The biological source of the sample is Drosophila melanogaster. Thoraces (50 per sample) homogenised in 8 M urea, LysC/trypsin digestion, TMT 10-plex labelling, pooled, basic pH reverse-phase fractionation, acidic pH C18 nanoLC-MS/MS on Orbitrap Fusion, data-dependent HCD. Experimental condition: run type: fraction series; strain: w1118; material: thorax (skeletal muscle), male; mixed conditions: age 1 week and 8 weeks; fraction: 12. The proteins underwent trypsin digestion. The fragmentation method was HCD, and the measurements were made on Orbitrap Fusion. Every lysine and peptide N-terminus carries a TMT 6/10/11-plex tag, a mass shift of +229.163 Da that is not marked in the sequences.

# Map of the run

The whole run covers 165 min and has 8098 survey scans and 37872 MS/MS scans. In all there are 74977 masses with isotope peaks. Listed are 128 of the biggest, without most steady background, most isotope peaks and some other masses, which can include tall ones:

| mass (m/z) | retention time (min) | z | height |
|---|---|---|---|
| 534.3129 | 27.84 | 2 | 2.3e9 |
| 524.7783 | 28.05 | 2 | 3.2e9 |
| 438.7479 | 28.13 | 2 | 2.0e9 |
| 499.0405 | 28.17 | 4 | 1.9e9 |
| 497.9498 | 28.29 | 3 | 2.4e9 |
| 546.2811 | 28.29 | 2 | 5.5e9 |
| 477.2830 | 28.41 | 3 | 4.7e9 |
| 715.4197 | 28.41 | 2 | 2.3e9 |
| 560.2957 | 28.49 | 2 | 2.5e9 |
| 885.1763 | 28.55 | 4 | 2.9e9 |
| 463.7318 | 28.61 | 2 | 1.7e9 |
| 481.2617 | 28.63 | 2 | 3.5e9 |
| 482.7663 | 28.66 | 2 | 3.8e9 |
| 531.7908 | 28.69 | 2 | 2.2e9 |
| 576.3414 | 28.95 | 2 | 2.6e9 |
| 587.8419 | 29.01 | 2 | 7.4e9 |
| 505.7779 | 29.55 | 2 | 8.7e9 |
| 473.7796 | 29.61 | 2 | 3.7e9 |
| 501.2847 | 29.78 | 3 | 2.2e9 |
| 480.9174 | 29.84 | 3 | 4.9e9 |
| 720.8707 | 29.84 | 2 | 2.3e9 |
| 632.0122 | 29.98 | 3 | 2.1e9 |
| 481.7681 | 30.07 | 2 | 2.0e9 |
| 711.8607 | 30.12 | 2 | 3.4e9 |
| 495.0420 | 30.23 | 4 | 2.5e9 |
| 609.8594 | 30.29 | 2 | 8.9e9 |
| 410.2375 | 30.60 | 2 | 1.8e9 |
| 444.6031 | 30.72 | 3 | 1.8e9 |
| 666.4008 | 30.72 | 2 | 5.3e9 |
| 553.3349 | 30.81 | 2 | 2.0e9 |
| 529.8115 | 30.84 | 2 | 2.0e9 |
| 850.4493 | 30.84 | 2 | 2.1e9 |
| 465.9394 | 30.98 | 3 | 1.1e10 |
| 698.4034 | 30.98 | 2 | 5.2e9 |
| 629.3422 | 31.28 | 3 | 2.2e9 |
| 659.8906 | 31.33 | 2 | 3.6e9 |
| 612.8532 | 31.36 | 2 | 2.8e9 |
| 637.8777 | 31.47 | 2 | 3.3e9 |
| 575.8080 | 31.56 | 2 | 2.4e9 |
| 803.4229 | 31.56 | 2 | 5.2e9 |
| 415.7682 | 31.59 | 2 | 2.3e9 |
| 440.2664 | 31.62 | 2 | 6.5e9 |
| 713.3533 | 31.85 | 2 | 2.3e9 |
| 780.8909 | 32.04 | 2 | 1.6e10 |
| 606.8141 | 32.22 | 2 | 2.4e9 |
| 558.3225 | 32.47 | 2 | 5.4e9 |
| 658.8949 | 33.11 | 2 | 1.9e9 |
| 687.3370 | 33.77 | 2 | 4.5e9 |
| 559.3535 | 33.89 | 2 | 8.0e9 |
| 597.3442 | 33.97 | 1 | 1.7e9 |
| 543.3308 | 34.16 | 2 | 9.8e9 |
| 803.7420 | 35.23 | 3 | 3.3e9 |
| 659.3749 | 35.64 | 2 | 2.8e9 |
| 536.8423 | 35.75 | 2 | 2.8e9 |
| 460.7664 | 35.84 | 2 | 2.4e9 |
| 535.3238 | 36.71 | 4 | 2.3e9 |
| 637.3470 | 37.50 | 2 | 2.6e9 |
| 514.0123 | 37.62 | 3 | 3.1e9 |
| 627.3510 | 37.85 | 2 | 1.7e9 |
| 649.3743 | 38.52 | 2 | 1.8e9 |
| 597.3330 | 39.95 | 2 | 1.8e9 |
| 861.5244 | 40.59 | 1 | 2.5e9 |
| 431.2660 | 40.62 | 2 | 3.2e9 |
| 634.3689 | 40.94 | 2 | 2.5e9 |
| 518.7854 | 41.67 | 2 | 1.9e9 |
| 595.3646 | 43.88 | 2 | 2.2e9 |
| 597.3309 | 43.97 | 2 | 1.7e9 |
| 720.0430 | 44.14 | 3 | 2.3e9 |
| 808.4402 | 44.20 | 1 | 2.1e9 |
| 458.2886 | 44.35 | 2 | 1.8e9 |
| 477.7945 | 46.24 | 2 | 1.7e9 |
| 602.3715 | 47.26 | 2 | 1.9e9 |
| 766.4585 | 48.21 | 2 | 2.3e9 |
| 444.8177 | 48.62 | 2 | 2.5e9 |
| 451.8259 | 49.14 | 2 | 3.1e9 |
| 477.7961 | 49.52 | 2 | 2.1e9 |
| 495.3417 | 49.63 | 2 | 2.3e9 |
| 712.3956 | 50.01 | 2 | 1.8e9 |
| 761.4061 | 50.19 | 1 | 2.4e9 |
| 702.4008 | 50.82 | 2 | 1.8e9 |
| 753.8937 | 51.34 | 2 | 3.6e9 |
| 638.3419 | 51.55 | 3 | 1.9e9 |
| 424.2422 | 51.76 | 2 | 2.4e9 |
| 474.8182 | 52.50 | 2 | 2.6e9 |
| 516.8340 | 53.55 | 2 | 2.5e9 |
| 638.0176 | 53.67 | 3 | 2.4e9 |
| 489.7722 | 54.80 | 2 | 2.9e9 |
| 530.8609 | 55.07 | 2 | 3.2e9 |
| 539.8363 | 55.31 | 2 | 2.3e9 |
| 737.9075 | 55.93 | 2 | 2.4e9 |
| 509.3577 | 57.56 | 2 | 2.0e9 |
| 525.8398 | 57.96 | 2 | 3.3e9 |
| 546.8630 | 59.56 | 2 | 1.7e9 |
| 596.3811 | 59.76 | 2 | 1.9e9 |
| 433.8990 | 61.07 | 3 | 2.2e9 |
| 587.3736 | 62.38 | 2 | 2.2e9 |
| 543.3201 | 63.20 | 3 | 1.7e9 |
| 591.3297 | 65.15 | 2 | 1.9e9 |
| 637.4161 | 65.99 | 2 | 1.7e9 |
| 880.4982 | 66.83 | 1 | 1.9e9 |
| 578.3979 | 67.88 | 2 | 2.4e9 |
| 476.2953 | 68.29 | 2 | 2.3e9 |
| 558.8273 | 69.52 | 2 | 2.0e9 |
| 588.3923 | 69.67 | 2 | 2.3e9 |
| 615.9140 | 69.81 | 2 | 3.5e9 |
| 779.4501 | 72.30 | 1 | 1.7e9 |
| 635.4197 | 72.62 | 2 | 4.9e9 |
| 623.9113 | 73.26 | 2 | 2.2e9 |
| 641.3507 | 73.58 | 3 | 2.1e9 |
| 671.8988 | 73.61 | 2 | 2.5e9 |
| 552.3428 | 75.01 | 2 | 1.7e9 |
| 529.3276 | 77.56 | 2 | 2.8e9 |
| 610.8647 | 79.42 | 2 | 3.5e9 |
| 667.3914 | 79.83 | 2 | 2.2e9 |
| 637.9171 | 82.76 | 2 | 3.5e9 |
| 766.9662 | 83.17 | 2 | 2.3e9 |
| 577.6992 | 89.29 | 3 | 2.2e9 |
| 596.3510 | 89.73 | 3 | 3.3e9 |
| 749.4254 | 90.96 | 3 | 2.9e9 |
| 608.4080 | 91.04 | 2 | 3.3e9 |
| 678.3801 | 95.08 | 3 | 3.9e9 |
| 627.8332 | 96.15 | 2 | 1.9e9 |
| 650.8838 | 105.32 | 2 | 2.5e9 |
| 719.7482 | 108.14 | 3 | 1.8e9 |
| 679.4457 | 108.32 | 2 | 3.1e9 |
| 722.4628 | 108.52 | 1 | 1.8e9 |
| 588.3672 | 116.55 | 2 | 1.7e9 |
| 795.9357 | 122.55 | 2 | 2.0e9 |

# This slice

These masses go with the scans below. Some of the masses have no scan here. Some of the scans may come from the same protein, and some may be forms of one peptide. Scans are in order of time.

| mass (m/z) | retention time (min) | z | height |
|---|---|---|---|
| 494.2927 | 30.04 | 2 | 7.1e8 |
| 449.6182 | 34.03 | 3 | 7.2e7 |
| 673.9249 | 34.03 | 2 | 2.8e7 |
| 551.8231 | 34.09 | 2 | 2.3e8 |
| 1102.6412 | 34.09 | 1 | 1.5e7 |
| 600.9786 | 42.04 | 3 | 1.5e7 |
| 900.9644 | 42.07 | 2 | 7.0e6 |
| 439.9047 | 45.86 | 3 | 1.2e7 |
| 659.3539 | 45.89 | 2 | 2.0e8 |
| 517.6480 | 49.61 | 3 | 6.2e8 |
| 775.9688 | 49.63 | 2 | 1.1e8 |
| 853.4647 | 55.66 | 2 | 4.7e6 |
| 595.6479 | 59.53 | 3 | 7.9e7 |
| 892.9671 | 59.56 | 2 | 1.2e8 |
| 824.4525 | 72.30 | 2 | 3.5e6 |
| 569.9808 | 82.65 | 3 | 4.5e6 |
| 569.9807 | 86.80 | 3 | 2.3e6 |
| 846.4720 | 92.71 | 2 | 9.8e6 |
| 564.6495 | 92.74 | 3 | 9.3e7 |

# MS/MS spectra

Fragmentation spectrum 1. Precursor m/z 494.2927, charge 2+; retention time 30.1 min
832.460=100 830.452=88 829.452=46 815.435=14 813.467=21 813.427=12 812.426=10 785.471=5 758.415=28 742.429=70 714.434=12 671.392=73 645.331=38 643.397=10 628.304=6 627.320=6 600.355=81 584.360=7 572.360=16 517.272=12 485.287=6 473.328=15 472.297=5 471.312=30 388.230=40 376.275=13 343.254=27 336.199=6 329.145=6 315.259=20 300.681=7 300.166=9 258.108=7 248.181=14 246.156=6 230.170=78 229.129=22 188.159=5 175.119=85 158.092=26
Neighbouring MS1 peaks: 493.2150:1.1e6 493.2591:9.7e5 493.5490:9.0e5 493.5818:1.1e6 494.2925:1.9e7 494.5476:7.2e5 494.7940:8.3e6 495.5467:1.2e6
Shortlist: {"LQEAAAR": "near certain, 99%"}
Source protein: Lamin Dm0 (Lam, P08928)
Peak labels:
175.12	y(1)
600.36	b(3)
230.17	intact tag
671.39	b(4)
742.43	b(5)
388.23	y(4)
645.33	y(6)
471.31	b(2)
343.25	b(1)
158.09	y(1)-NH3
229.13	y(2)-NH3
813.47	b(6)
315.26	a(1)
572.36	a(3)
517.27	y(5)
714.43	a(5)
643.40	a(4)
300.17	y(3)-NH3
258.11	internal QE
329.15	internal QEA
628.30	y(6)-NH3
246.16	y(2)
485.29	precursor-H2O++
627.32	y(6)-H2O
785.47	a(6)

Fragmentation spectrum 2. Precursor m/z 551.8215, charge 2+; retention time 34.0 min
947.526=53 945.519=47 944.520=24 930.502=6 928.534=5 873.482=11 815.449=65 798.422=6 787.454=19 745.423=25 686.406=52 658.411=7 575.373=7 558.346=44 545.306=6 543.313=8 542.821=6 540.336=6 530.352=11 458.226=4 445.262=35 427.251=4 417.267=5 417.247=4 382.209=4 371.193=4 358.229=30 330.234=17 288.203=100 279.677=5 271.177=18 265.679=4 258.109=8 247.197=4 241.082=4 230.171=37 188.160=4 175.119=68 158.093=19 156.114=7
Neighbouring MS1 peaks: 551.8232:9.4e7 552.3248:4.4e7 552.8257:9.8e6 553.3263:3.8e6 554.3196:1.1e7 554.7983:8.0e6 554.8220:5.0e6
Shortlist: {"QSLQELR": "very likely, 90%"}
Source protein: Lamin Dm0 (Lam, P08928) (or a close relative)
Peak labels:
288.20	y(2)
175.12	y(1)
815.45	b(5)
686.41	b(4)
558.35	b(3)
230.17	intact tag
445.26	b(2)
358.23	b(1)
745.42	y(6)
787.45	a(5)
158.09	y(1)-NH3
271.18	y(2)-NH3
330.23	a(1)
530.35	a(3)
543.31	precursor-NH3++
258.11	internal QE
658.41	a(4)
798.42	b(5)-NH3
542.82	precursor-H2O++
540.34	b(3)-H2O
545.31	y(4)
417.27	a(2)
928.53	b(6)
458.23	internal SLQE
427.25	b(2)-H2O
371.19	internal LQE
417.25	y(3)

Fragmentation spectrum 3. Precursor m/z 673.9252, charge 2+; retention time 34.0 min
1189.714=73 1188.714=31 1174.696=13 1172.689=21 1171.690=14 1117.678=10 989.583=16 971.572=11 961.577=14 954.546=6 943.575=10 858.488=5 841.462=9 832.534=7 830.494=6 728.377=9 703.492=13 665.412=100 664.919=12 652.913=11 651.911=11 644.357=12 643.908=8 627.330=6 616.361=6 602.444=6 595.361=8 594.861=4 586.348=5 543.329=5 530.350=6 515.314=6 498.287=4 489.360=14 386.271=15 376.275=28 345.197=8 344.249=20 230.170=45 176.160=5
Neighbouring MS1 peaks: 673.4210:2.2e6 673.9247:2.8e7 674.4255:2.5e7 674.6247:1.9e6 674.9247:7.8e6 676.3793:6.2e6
Shortlist: {"REETILK": "near certain, 99%"}
Source protein: Karyopherin alpha 3 (Kap-alpha3, O76522)
Peak labels:
665.41	precursor-NH3++
230.17	intact tag
376.28	y(1)
386.27	b(1)
961.58	y(6)
489.36	y(2)
703.49	y(4)
664.92	precursor-H2O++
644.36	b(3)
971.57	b(6)
943.58	y(6)-H2O
841.46	b(5)-NH3
728.38	b(4)-NH3
832.53	y(5)
954.55	b(6)-NH3
627.33	b(3)-NH3
602.44	y(3)
515.31	b(2)
616.36	a(3)
830.49	a(5)
858.49	b(5)
498.29	b(2)-NH3

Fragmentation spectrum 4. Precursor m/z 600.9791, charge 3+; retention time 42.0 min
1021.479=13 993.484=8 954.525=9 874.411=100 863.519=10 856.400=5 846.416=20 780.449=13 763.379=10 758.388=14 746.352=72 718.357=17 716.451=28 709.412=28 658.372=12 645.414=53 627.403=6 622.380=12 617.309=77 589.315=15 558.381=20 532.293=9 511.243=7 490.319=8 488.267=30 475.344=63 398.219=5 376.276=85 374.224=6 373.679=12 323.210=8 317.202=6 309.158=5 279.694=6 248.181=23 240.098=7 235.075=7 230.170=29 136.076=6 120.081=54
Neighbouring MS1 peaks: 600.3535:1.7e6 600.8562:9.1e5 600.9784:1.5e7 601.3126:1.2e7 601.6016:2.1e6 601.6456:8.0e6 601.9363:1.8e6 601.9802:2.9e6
Shortlist: {"SGNEEQFASM(ox)VK": "near certain, 99%"}
Source protein: Alpha-amylase B (Amy-d, P81641) (or a close relative)
Peak labels:
874.41	b(6)
376.28	y(1)
617.31	b(4)
746.35	b(5)
475.34	y(2)
120.08	imm F
645.41	y(4)-CH4SO
488.27	b(3)
230.17	intact tag
709.41	y(4)
716.45	y(5)-CH4SO
846.42	a(6)
558.38	y(3)-CH4SO
718.36	a(5)
589.32	a(4)
780.45	y(5)
1021.48	b(7)
622.38	y(3)
863.52	y(6)-CH4SO
993.48	a(7)
235.08	internal SM(ox)
374.22	b(2)
317.20	b(1)
856.40	b(6)-H2O

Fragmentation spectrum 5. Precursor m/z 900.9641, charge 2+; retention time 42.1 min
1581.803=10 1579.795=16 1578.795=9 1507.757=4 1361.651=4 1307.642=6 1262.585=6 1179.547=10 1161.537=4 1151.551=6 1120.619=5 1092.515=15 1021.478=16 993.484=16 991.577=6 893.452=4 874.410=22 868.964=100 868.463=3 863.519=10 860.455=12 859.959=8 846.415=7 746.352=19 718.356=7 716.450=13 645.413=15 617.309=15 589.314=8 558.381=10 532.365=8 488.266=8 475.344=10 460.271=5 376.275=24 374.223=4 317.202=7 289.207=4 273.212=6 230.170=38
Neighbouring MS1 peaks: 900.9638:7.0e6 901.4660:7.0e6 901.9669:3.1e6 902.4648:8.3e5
The same neutral mass as scan 4, at another charge and at about the same time. Shared peaks include that scan's b(2), b(3), b(4), b(5), b(6), b(7), y(1) and y(2).
Shortlist: {"SGNEEQFASM(ox)VK": "near certain, 99%"}
Source protein: Alpha-amylase B (Amy-d, P81641) (or a close relative)
Peak labels:
868.96	precursor-CH4SO++
230.17	intact tag
376.28	y(1)
874.41	b(6)
746.35	b(5)
993.48	a(7)
1021.48	b(7)
1092.52	b(8)
617.31	b(4)
645.41	y(4)-CH4SO
716.45	y(5)-CH4SO
558.38	y(3)-CH4SO
1179.55	b(9)
475.34	y(2)
863.52	y(6)-CH4SO
589.31	a(4)
488.27	b(3)
846.42	a(6)
317.20	b(1)
718.36	a(5)
1262.59	b(10)-CH4SO
991.58	y(7)-CH4SO
1151.55	a(9)
1120.62	y(8)-CH4SO
460.27	a(3)
289.21	a(1)
1161.54	b(9)-H2O
1361.65	b(11)-CH4SO
374.22	b(2)

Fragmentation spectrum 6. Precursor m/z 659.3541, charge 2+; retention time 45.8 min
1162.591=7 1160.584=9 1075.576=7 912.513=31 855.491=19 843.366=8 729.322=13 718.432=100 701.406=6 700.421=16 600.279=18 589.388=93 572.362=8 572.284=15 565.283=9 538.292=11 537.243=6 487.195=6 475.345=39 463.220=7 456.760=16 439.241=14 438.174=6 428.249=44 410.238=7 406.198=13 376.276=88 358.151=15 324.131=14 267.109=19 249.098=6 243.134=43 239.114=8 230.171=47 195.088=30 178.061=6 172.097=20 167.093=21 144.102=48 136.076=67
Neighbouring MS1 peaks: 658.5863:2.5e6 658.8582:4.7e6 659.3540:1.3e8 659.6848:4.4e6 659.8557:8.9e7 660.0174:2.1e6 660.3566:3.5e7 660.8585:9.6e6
Shortlist: {"GYDEFTK": "very likely, 85%"}
Source protein: Thioredoxin domain-containing protein 17 (cl, Q9VMQ9)
Peak labels:
376.28	y(1)
136.08	imm Y
230.17	intact tag
565.28	b(3)

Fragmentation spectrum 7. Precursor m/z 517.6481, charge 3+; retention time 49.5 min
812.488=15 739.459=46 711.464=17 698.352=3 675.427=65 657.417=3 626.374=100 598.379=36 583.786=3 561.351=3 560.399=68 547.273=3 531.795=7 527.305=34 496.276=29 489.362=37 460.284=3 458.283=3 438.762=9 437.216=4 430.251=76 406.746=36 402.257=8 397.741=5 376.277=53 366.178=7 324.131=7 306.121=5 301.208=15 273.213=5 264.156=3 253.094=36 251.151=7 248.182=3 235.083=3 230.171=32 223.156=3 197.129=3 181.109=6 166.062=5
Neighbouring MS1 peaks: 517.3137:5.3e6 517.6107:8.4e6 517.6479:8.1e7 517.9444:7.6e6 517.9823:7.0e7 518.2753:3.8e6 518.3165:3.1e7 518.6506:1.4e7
Shortlist: {"AEPVIHDALK": "near certain, 99%"}
Source protein: Thioredoxin domain-containing protein 17 (cl, Q9VMQ9)
Peak labels:
626.37	b(4)
430.25	b(2)
560.40	y(3)
675.43	y(4)
376.28	y(1)
739.46	b(5)
489.36	y(2)
406.75	y(5)++
598.38	a(4)
253.09	internal HD
527.31	b(3)
230.17	intact tag
496.28	b(7)++
711.46	a(5)
812.49	y(5)
301.21	b(1)
438.76	b(6)++
402.26	a(2)
366.18	internal IHD
531.80	b(8)++
251.15	internal IH
324.13	internal HDA
397.74	y(5)-H2O++
273.21	a(1)
437.22	internal IHDA
197.13	internal PV
223.16	internal IH-CO
657.42	y(4)-H2O
561.35	y(8)++

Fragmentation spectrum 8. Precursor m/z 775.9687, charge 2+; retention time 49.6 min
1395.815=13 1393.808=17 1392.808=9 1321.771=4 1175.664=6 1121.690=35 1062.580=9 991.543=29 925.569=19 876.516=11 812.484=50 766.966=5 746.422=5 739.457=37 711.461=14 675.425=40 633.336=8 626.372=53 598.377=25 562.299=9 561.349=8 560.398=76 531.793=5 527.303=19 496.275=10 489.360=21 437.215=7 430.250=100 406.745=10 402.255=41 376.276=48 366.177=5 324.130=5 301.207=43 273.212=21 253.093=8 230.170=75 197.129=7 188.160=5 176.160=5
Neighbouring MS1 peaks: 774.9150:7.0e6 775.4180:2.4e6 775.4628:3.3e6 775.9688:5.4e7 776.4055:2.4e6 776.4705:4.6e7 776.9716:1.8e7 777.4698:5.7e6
Same neutral mass as scan 7, in a different charge state and at about the same time. The peaks in common include scan 7's b(8)++, y(1), y(2), y(3), y(4), y(5), y(5)++ and y(8)++.
Shortlist: {"AEPVIHDALK": "near certain, 99%"}
Source protein: Thioredoxin domain-containing protein 17 (cl, Q9VMQ9)
Peak labels:
430.25	b(2)
560.40	y(3)
230.17	intact tag
626.37	b(4)
812.48	y(5)
376.28	y(1)
301.21	b(1)
402.26	a(2)
675.43	y(4)
739.46	b(5)
1121.69	y(8)
991.54	b(7)
598.38	a(4)
273.21	a(1)
489.36	y(2)
527.30	b(3)
925.57	y(6)
711.46	a(5)
876.52	b(6)
496.28	b(7)++
406.75	y(5)++
1062.58	b(8)
562.30	internal PVIHD
253.09	internal HD
561.35	y(8)++
633.34	internal PVIHDA
437.22	internal IHDA
197.13	internal PV
1175.66	b(9)
366.18	internal IHD
766.97	precursor-H2O++
531.79	b(8)++
324.13	internal HDA

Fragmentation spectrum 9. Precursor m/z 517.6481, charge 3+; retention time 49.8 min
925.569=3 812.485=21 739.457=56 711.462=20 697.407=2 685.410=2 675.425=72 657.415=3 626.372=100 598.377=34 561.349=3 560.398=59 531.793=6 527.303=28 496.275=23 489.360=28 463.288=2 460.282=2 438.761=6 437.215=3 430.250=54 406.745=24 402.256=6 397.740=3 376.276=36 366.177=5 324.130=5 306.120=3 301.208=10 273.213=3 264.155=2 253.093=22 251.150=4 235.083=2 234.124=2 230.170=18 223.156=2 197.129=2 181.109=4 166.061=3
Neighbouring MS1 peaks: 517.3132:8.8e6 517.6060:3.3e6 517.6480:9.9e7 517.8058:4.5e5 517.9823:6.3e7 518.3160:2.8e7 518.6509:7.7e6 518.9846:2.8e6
The same precursor as scan 7 and at about the same time. Shared peaks include that scan's b(8)++, y(1), y(2), y(3), y(4), y(5), y(5)++ and y(8)++.
Shortlist: {"AEPVIHDALK": "near certain, 99%"}
Source protein: Thioredoxin domain-containing protein 17 (cl, Q9VMQ9)
Peak labels:
626.37	b(4)
675.43	y(4)
560.40	y(3)
739.46	b(5)
430.25	b(2)
376.28	y(1)
598.38	a(4)
527.30	b(3)
489.36	y(2)
406.75	y(5)++
496.28	b(7)++
253.09	internal HD
812.49	y(5)
711.46	a(5)
230.17	intact tag
301.21	b(1)
438.76	b(6)++
531.79	b(8)++
402.26	a(2)
366.18	internal IHD
324.13	internal HDA
251.15	internal IH
397.74	y(5)-H2O++
925.57	y(6)
273.21	a(1)
657.42	y(4)-H2O
437.22	internal IHDA
561.35	y(8)++
197.13	internal PV
223.16	internal IH-CO
463.29	y(6)++

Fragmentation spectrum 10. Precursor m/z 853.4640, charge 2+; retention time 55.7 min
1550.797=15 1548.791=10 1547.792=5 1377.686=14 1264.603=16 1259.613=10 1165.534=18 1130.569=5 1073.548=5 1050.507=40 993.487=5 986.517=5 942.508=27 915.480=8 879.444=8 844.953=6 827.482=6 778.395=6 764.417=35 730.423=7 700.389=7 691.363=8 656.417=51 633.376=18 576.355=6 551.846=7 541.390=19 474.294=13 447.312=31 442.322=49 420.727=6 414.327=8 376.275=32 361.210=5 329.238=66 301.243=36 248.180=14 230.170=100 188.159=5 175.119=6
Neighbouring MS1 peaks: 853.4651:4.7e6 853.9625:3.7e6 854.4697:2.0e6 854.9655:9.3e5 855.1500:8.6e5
Shortlist: {"VIVDGNDMGEAK": "near certain, 99%"}
Source protein: L-serine deaminase (Srr, Q9VHF0)
Peak labels:
230.17	intact tag
329.24	b(1)
656.42	b(4)
442.32	b(2)
1050.51	y(8)
301.24	a(1)
764.42	y(5)
376.28	y(1)
447.31	y(2)
942.51	b(7)
541.39	b(3)
633.38	y(4)
1165.53	y(9)
1264.60	y(10)
1377.69	y(11)
1259.61	b(10)
879.44	y(6)
414.33	a(2)
827.48	b(6)
844.95	precursor-NH3++
576.36	y(3)
1073.55	b(8)
1130.57	b(9)
993.49	y(7)

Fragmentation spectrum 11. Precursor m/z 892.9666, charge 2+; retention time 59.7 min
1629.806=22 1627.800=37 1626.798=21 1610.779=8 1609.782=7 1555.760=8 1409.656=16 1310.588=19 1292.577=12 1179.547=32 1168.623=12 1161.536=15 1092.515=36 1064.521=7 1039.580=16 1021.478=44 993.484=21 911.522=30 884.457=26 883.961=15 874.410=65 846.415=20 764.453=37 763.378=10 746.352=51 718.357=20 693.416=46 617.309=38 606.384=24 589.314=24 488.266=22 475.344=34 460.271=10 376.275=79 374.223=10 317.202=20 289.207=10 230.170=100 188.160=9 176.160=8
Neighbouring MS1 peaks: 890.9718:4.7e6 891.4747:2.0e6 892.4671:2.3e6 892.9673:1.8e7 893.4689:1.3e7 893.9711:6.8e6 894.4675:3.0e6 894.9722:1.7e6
Compared with scan 5, the neutral mass is about 16.00 Da lighter. Recurring here: scan 5's b(4), b(5), b(6), b(7), b(8), b(9), y(1) and y(2).
Shortlist: {"SGNEEQFASMVK": "near certain, 99%"}
Source protein: Alpha-amylase B (Amy-d, P81641) (or a close relative)
Peak labels:
230.17	intact tag
376.28	y(1)
874.41	b(6)
746.35	b(5)
693.42	y(4)
1021.48	b(7)
617.31	b(4)
764.45	y(5)
1092.52	b(8)
475.34	y(2)
1179.55	b(9)
911.52	y(6)
884.46	precursor-NH3++
589.31	a(4)
606.38	y(3)
488.27	b(3)
993.48	a(7)
846.42	a(6)
317.20	b(1)
718.36	a(5)
1310.59	b(10)
1039.58	y(7)
1409.66	b(11)
883.96	precursor-H2O++
1161.54	b(9)-H2O
1168.62	y(8)
1292.58	b(10)-H2O
289.21	a(1)
374.22	b(2)
460.27	a(3)
1064.52	a(8)

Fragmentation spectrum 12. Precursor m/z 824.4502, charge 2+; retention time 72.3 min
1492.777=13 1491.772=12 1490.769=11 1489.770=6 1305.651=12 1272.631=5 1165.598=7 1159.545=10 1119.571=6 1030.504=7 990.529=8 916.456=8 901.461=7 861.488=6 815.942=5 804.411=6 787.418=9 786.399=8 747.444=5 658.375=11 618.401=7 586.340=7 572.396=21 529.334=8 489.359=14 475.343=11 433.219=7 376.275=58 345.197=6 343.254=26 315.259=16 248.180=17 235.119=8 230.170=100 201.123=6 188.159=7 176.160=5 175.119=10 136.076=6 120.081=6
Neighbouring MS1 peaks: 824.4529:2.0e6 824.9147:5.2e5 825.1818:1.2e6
Shortlist: {"LWEENEELK": "near certain, 99%"}
Source protein: Lamin Dm0 (Lam, P08928)
Peak labels:
230.17	intact tag
376.28	y(1)
343.25	b(1)
315.26	a(1)
489.36	y(2)
1305.65	y(8)
658.38	b(3)
1159.55	b(7)
787.42	b(4)
529.33	b(2)
990.53	y(6)
618.40	y(3)
1030.50	b(6)
901.46	b(5)
1119.57	y(7)
861.49	y(5)
815.94	precursor-NH3++
747.44	y(4)
1272.63	b(8)

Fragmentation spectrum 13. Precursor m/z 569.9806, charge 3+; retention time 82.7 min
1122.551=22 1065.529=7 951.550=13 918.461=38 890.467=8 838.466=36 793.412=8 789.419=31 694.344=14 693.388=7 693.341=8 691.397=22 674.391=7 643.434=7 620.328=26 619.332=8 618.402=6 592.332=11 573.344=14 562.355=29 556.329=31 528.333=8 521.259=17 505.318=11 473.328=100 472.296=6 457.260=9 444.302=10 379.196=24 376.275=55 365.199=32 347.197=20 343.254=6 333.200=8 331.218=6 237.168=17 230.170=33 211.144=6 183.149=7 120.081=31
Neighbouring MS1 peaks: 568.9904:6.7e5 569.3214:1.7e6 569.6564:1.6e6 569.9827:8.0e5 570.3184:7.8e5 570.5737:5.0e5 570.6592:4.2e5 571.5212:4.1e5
Shortlist: {"SGM(ox)VHLFEWK": "near certain, 99%"}
Source protein: Alpha-amylase B (Amy-d, P81641) (or a close relative)
Peak labels:
376.28	y(1)
838.47	y(4)
230.17	intact tag
556.33	b(4)-CH4SO
120.08	imm F
562.36	y(2)
620.33	b(4)
379.20	b(5)++
691.40	y(3)
521.26	b(3)
951.55	y(5)
592.33	a(4)
457.26	b(3)-CH4SO
693.39	b(5)-CH4SO

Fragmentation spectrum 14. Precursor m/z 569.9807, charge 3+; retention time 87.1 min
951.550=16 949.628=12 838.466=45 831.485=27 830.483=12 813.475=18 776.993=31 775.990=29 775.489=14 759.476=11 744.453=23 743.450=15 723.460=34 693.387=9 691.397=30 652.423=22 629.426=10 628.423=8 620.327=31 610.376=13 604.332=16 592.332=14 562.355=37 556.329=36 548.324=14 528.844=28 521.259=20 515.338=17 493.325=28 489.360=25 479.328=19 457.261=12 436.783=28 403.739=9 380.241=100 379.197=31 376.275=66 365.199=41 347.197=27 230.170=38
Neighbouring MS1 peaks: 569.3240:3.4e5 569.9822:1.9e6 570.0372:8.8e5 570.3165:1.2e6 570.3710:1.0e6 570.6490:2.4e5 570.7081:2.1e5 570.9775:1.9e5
The same precursor as scan 13, but 4 min later. Shared peaks include that scan's b(3), b(4), b(5)++, y(1), y(2), y(3), y(4) and y(5).
Shortlist: {"SGM(ox)VHLFEWK": "near certain, 99%"}
Source protein: Alpha-amylase B (Amy-d, P81641) (or a close relative)
Peak labels:
376.28	y(1)
838.47	y(4)
230.17	intact tag
562.36	y(2)
556.33	b(4)-CH4SO
379.20	b(5)++
620.33	b(4)
691.40	y(3)
521.26	b(3)
951.55	y(5)
592.33	a(4)
457.26	b(3)-CH4SO
693.39	b(5)-CH4SO

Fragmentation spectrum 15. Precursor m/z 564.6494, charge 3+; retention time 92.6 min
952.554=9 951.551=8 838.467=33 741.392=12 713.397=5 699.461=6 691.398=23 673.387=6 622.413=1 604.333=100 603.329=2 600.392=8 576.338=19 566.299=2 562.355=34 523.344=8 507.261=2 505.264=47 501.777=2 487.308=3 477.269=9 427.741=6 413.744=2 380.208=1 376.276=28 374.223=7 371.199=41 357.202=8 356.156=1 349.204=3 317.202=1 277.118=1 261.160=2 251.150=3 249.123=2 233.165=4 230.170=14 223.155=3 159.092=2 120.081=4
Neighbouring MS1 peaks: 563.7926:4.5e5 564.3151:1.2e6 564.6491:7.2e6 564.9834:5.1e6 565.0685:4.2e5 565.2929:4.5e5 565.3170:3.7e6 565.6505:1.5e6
Against scan 13, the neutral mass is about 15.99 Da lighter. Recurring here: that scan's y(1), y(2), y(3), y(4) and y(5). Moved by the same mass, divided by the ion's charge: that scan's b(3) to 505.26, b(4) to 604.33, b(5)++ to 371.20.
Shortlist: {"SGMVHLFEWK": "near certain, 99%"}
Source protein: Alpha-amylase B (Amy-d, P81641) (or a close relative)
Peak labels:
604.33	b(4)
505.26	b(3)
371.20	b(5)++
562.36	y(2)
838.47	y(4)
376.28	y(1)
691.40	y(3)
576.34	a(4)
230.17	intact tag
741.39	b(5)
477.27	a(3)
952.55	y(5) isotope
951.55	y(5)
374.22	b(2)
427.74	b(6)++
673.39	y(3)-H2O
713.40	a(5)
120.08	imm F
233.17	internal LF-CO
223.16	internal HL-CO
251.15	internal HL
159.09	imm W
261.16	internal LF
249.12	internal FE-CO
317.20	b(1)
277.12	internal FE

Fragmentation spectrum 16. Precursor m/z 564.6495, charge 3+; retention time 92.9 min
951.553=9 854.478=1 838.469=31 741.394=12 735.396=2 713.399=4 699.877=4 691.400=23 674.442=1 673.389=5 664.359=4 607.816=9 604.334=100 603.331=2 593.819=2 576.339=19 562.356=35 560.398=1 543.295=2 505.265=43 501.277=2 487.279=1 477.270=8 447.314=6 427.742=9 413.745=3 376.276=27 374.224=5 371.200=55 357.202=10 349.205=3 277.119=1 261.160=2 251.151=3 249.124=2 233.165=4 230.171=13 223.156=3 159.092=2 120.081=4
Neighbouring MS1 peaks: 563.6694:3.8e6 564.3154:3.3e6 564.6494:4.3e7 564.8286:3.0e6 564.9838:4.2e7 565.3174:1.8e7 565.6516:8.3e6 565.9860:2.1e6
Same precursor as scan 15 and at about the same time. Shared peaks include scan 15's b(5), b(5)++, b(6)++, y(1), y(2), y(3), y(4) and y(5).
Shortlist: {"SGMVHLFEWK": "near certain, 99%"}
Source protein: Alpha-amylase B (Amy-d, P81641) (or a close relative)
Peak labels:
604.33	b(4)
371.20	b(5)++
505.27	b(3)
562.36	y(2)
838.47	y(4)
376.28	y(1)
691.40	y(3)
576.34	a(4)
230.17	intact tag
741.39	b(5)
427.74	b(6)++
951.55	y(5)
477.27	a(3)
673.39	y(3)-H2O
374.22	b(2)
713.40	a(5)
233.17	internal LF-CO
120.08	imm F
223.16	internal HL-CO
251.15	internal HL
261.16	internal LF
159.09	imm W
501.28	b(7)++
249.12	internal FE-CO
277.12	internal FE
854.48	b(6)

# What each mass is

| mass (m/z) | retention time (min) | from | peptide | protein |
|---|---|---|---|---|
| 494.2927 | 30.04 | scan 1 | LQEAAAR | Lam |
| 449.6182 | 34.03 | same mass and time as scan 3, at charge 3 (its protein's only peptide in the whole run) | REETILK | Kap-alpha3 (rests on one peptide) |
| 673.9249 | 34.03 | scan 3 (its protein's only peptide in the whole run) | REETILK | Kap-alpha3 (rests on one peptide) |
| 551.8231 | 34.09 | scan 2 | QSLQELR | Lam (or a close relative) |
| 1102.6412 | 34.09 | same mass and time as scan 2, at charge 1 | QSLQELR | Lam (or a close relative) |
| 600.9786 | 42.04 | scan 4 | SGNEEQFASM(ox)VK | Amy-d (or a close relative) |
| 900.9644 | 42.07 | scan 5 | SGNEEQFASM(ox)VK | Amy-d (or a close relative) |
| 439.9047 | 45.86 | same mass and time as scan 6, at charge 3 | GYDEFTK | Thioredoxin domain-containing protein 17 (Q9VMQ9) |
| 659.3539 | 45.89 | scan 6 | GYDEFTK | Thioredoxin domain-containing protein 17 (Q9VMQ9) |
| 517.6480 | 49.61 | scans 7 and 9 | AEPVIHDALK | Thioredoxin domain-containing protein 17 (Q9VMQ9) |
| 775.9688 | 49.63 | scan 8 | AEPVIHDALK | Thioredoxin domain-containing protein 17 (Q9VMQ9) |
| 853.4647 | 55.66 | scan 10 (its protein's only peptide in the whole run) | VIVDGNDMGEAK | Srr (rests on one peptide) |
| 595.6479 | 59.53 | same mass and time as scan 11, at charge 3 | SGNEEQFASMVK | Amy-d (or a close relative) |
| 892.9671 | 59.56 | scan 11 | SGNEEQFASMVK | Amy-d (or a close relative) |
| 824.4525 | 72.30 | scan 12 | LWEENEELK | Lam |
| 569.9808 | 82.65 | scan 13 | SGM(ox)VHLFEWK | Amy-d (or a close relative) |
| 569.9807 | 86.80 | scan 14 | SGM(ox)VHLFEWK | Amy-d (or a close relative) |
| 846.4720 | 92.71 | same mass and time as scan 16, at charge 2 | SGMVHLFEWK | Amy-d (or a close relative) |
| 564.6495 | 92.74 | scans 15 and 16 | SGMVHLFEWK | Amy-d (or a close relative) |

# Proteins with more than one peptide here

- Scans 1, 2 and 12: 3 peptides of Lamin Dm0 (Lam, P08928). These scans cover residues 132-140, 266-272 and 297-303 of its 622 residues. 1 of the peptides could also come from a close relative.
- Scans 4, 5, 11, 13, 14, 15 and 16: 2 peptides of Alpha-amylase B (Amy-d, P81641). These scans cover residues 29-38 and 89-100 of its 494 residues. Each could also come from a close relative.
- Scans 6, 7, 8 and 9: 2 peptides of Thioredoxin domain-containing protein 17 (cl, Q9VMQ9). These scans cover residues 9-15 and 49-58 of its 126 residues.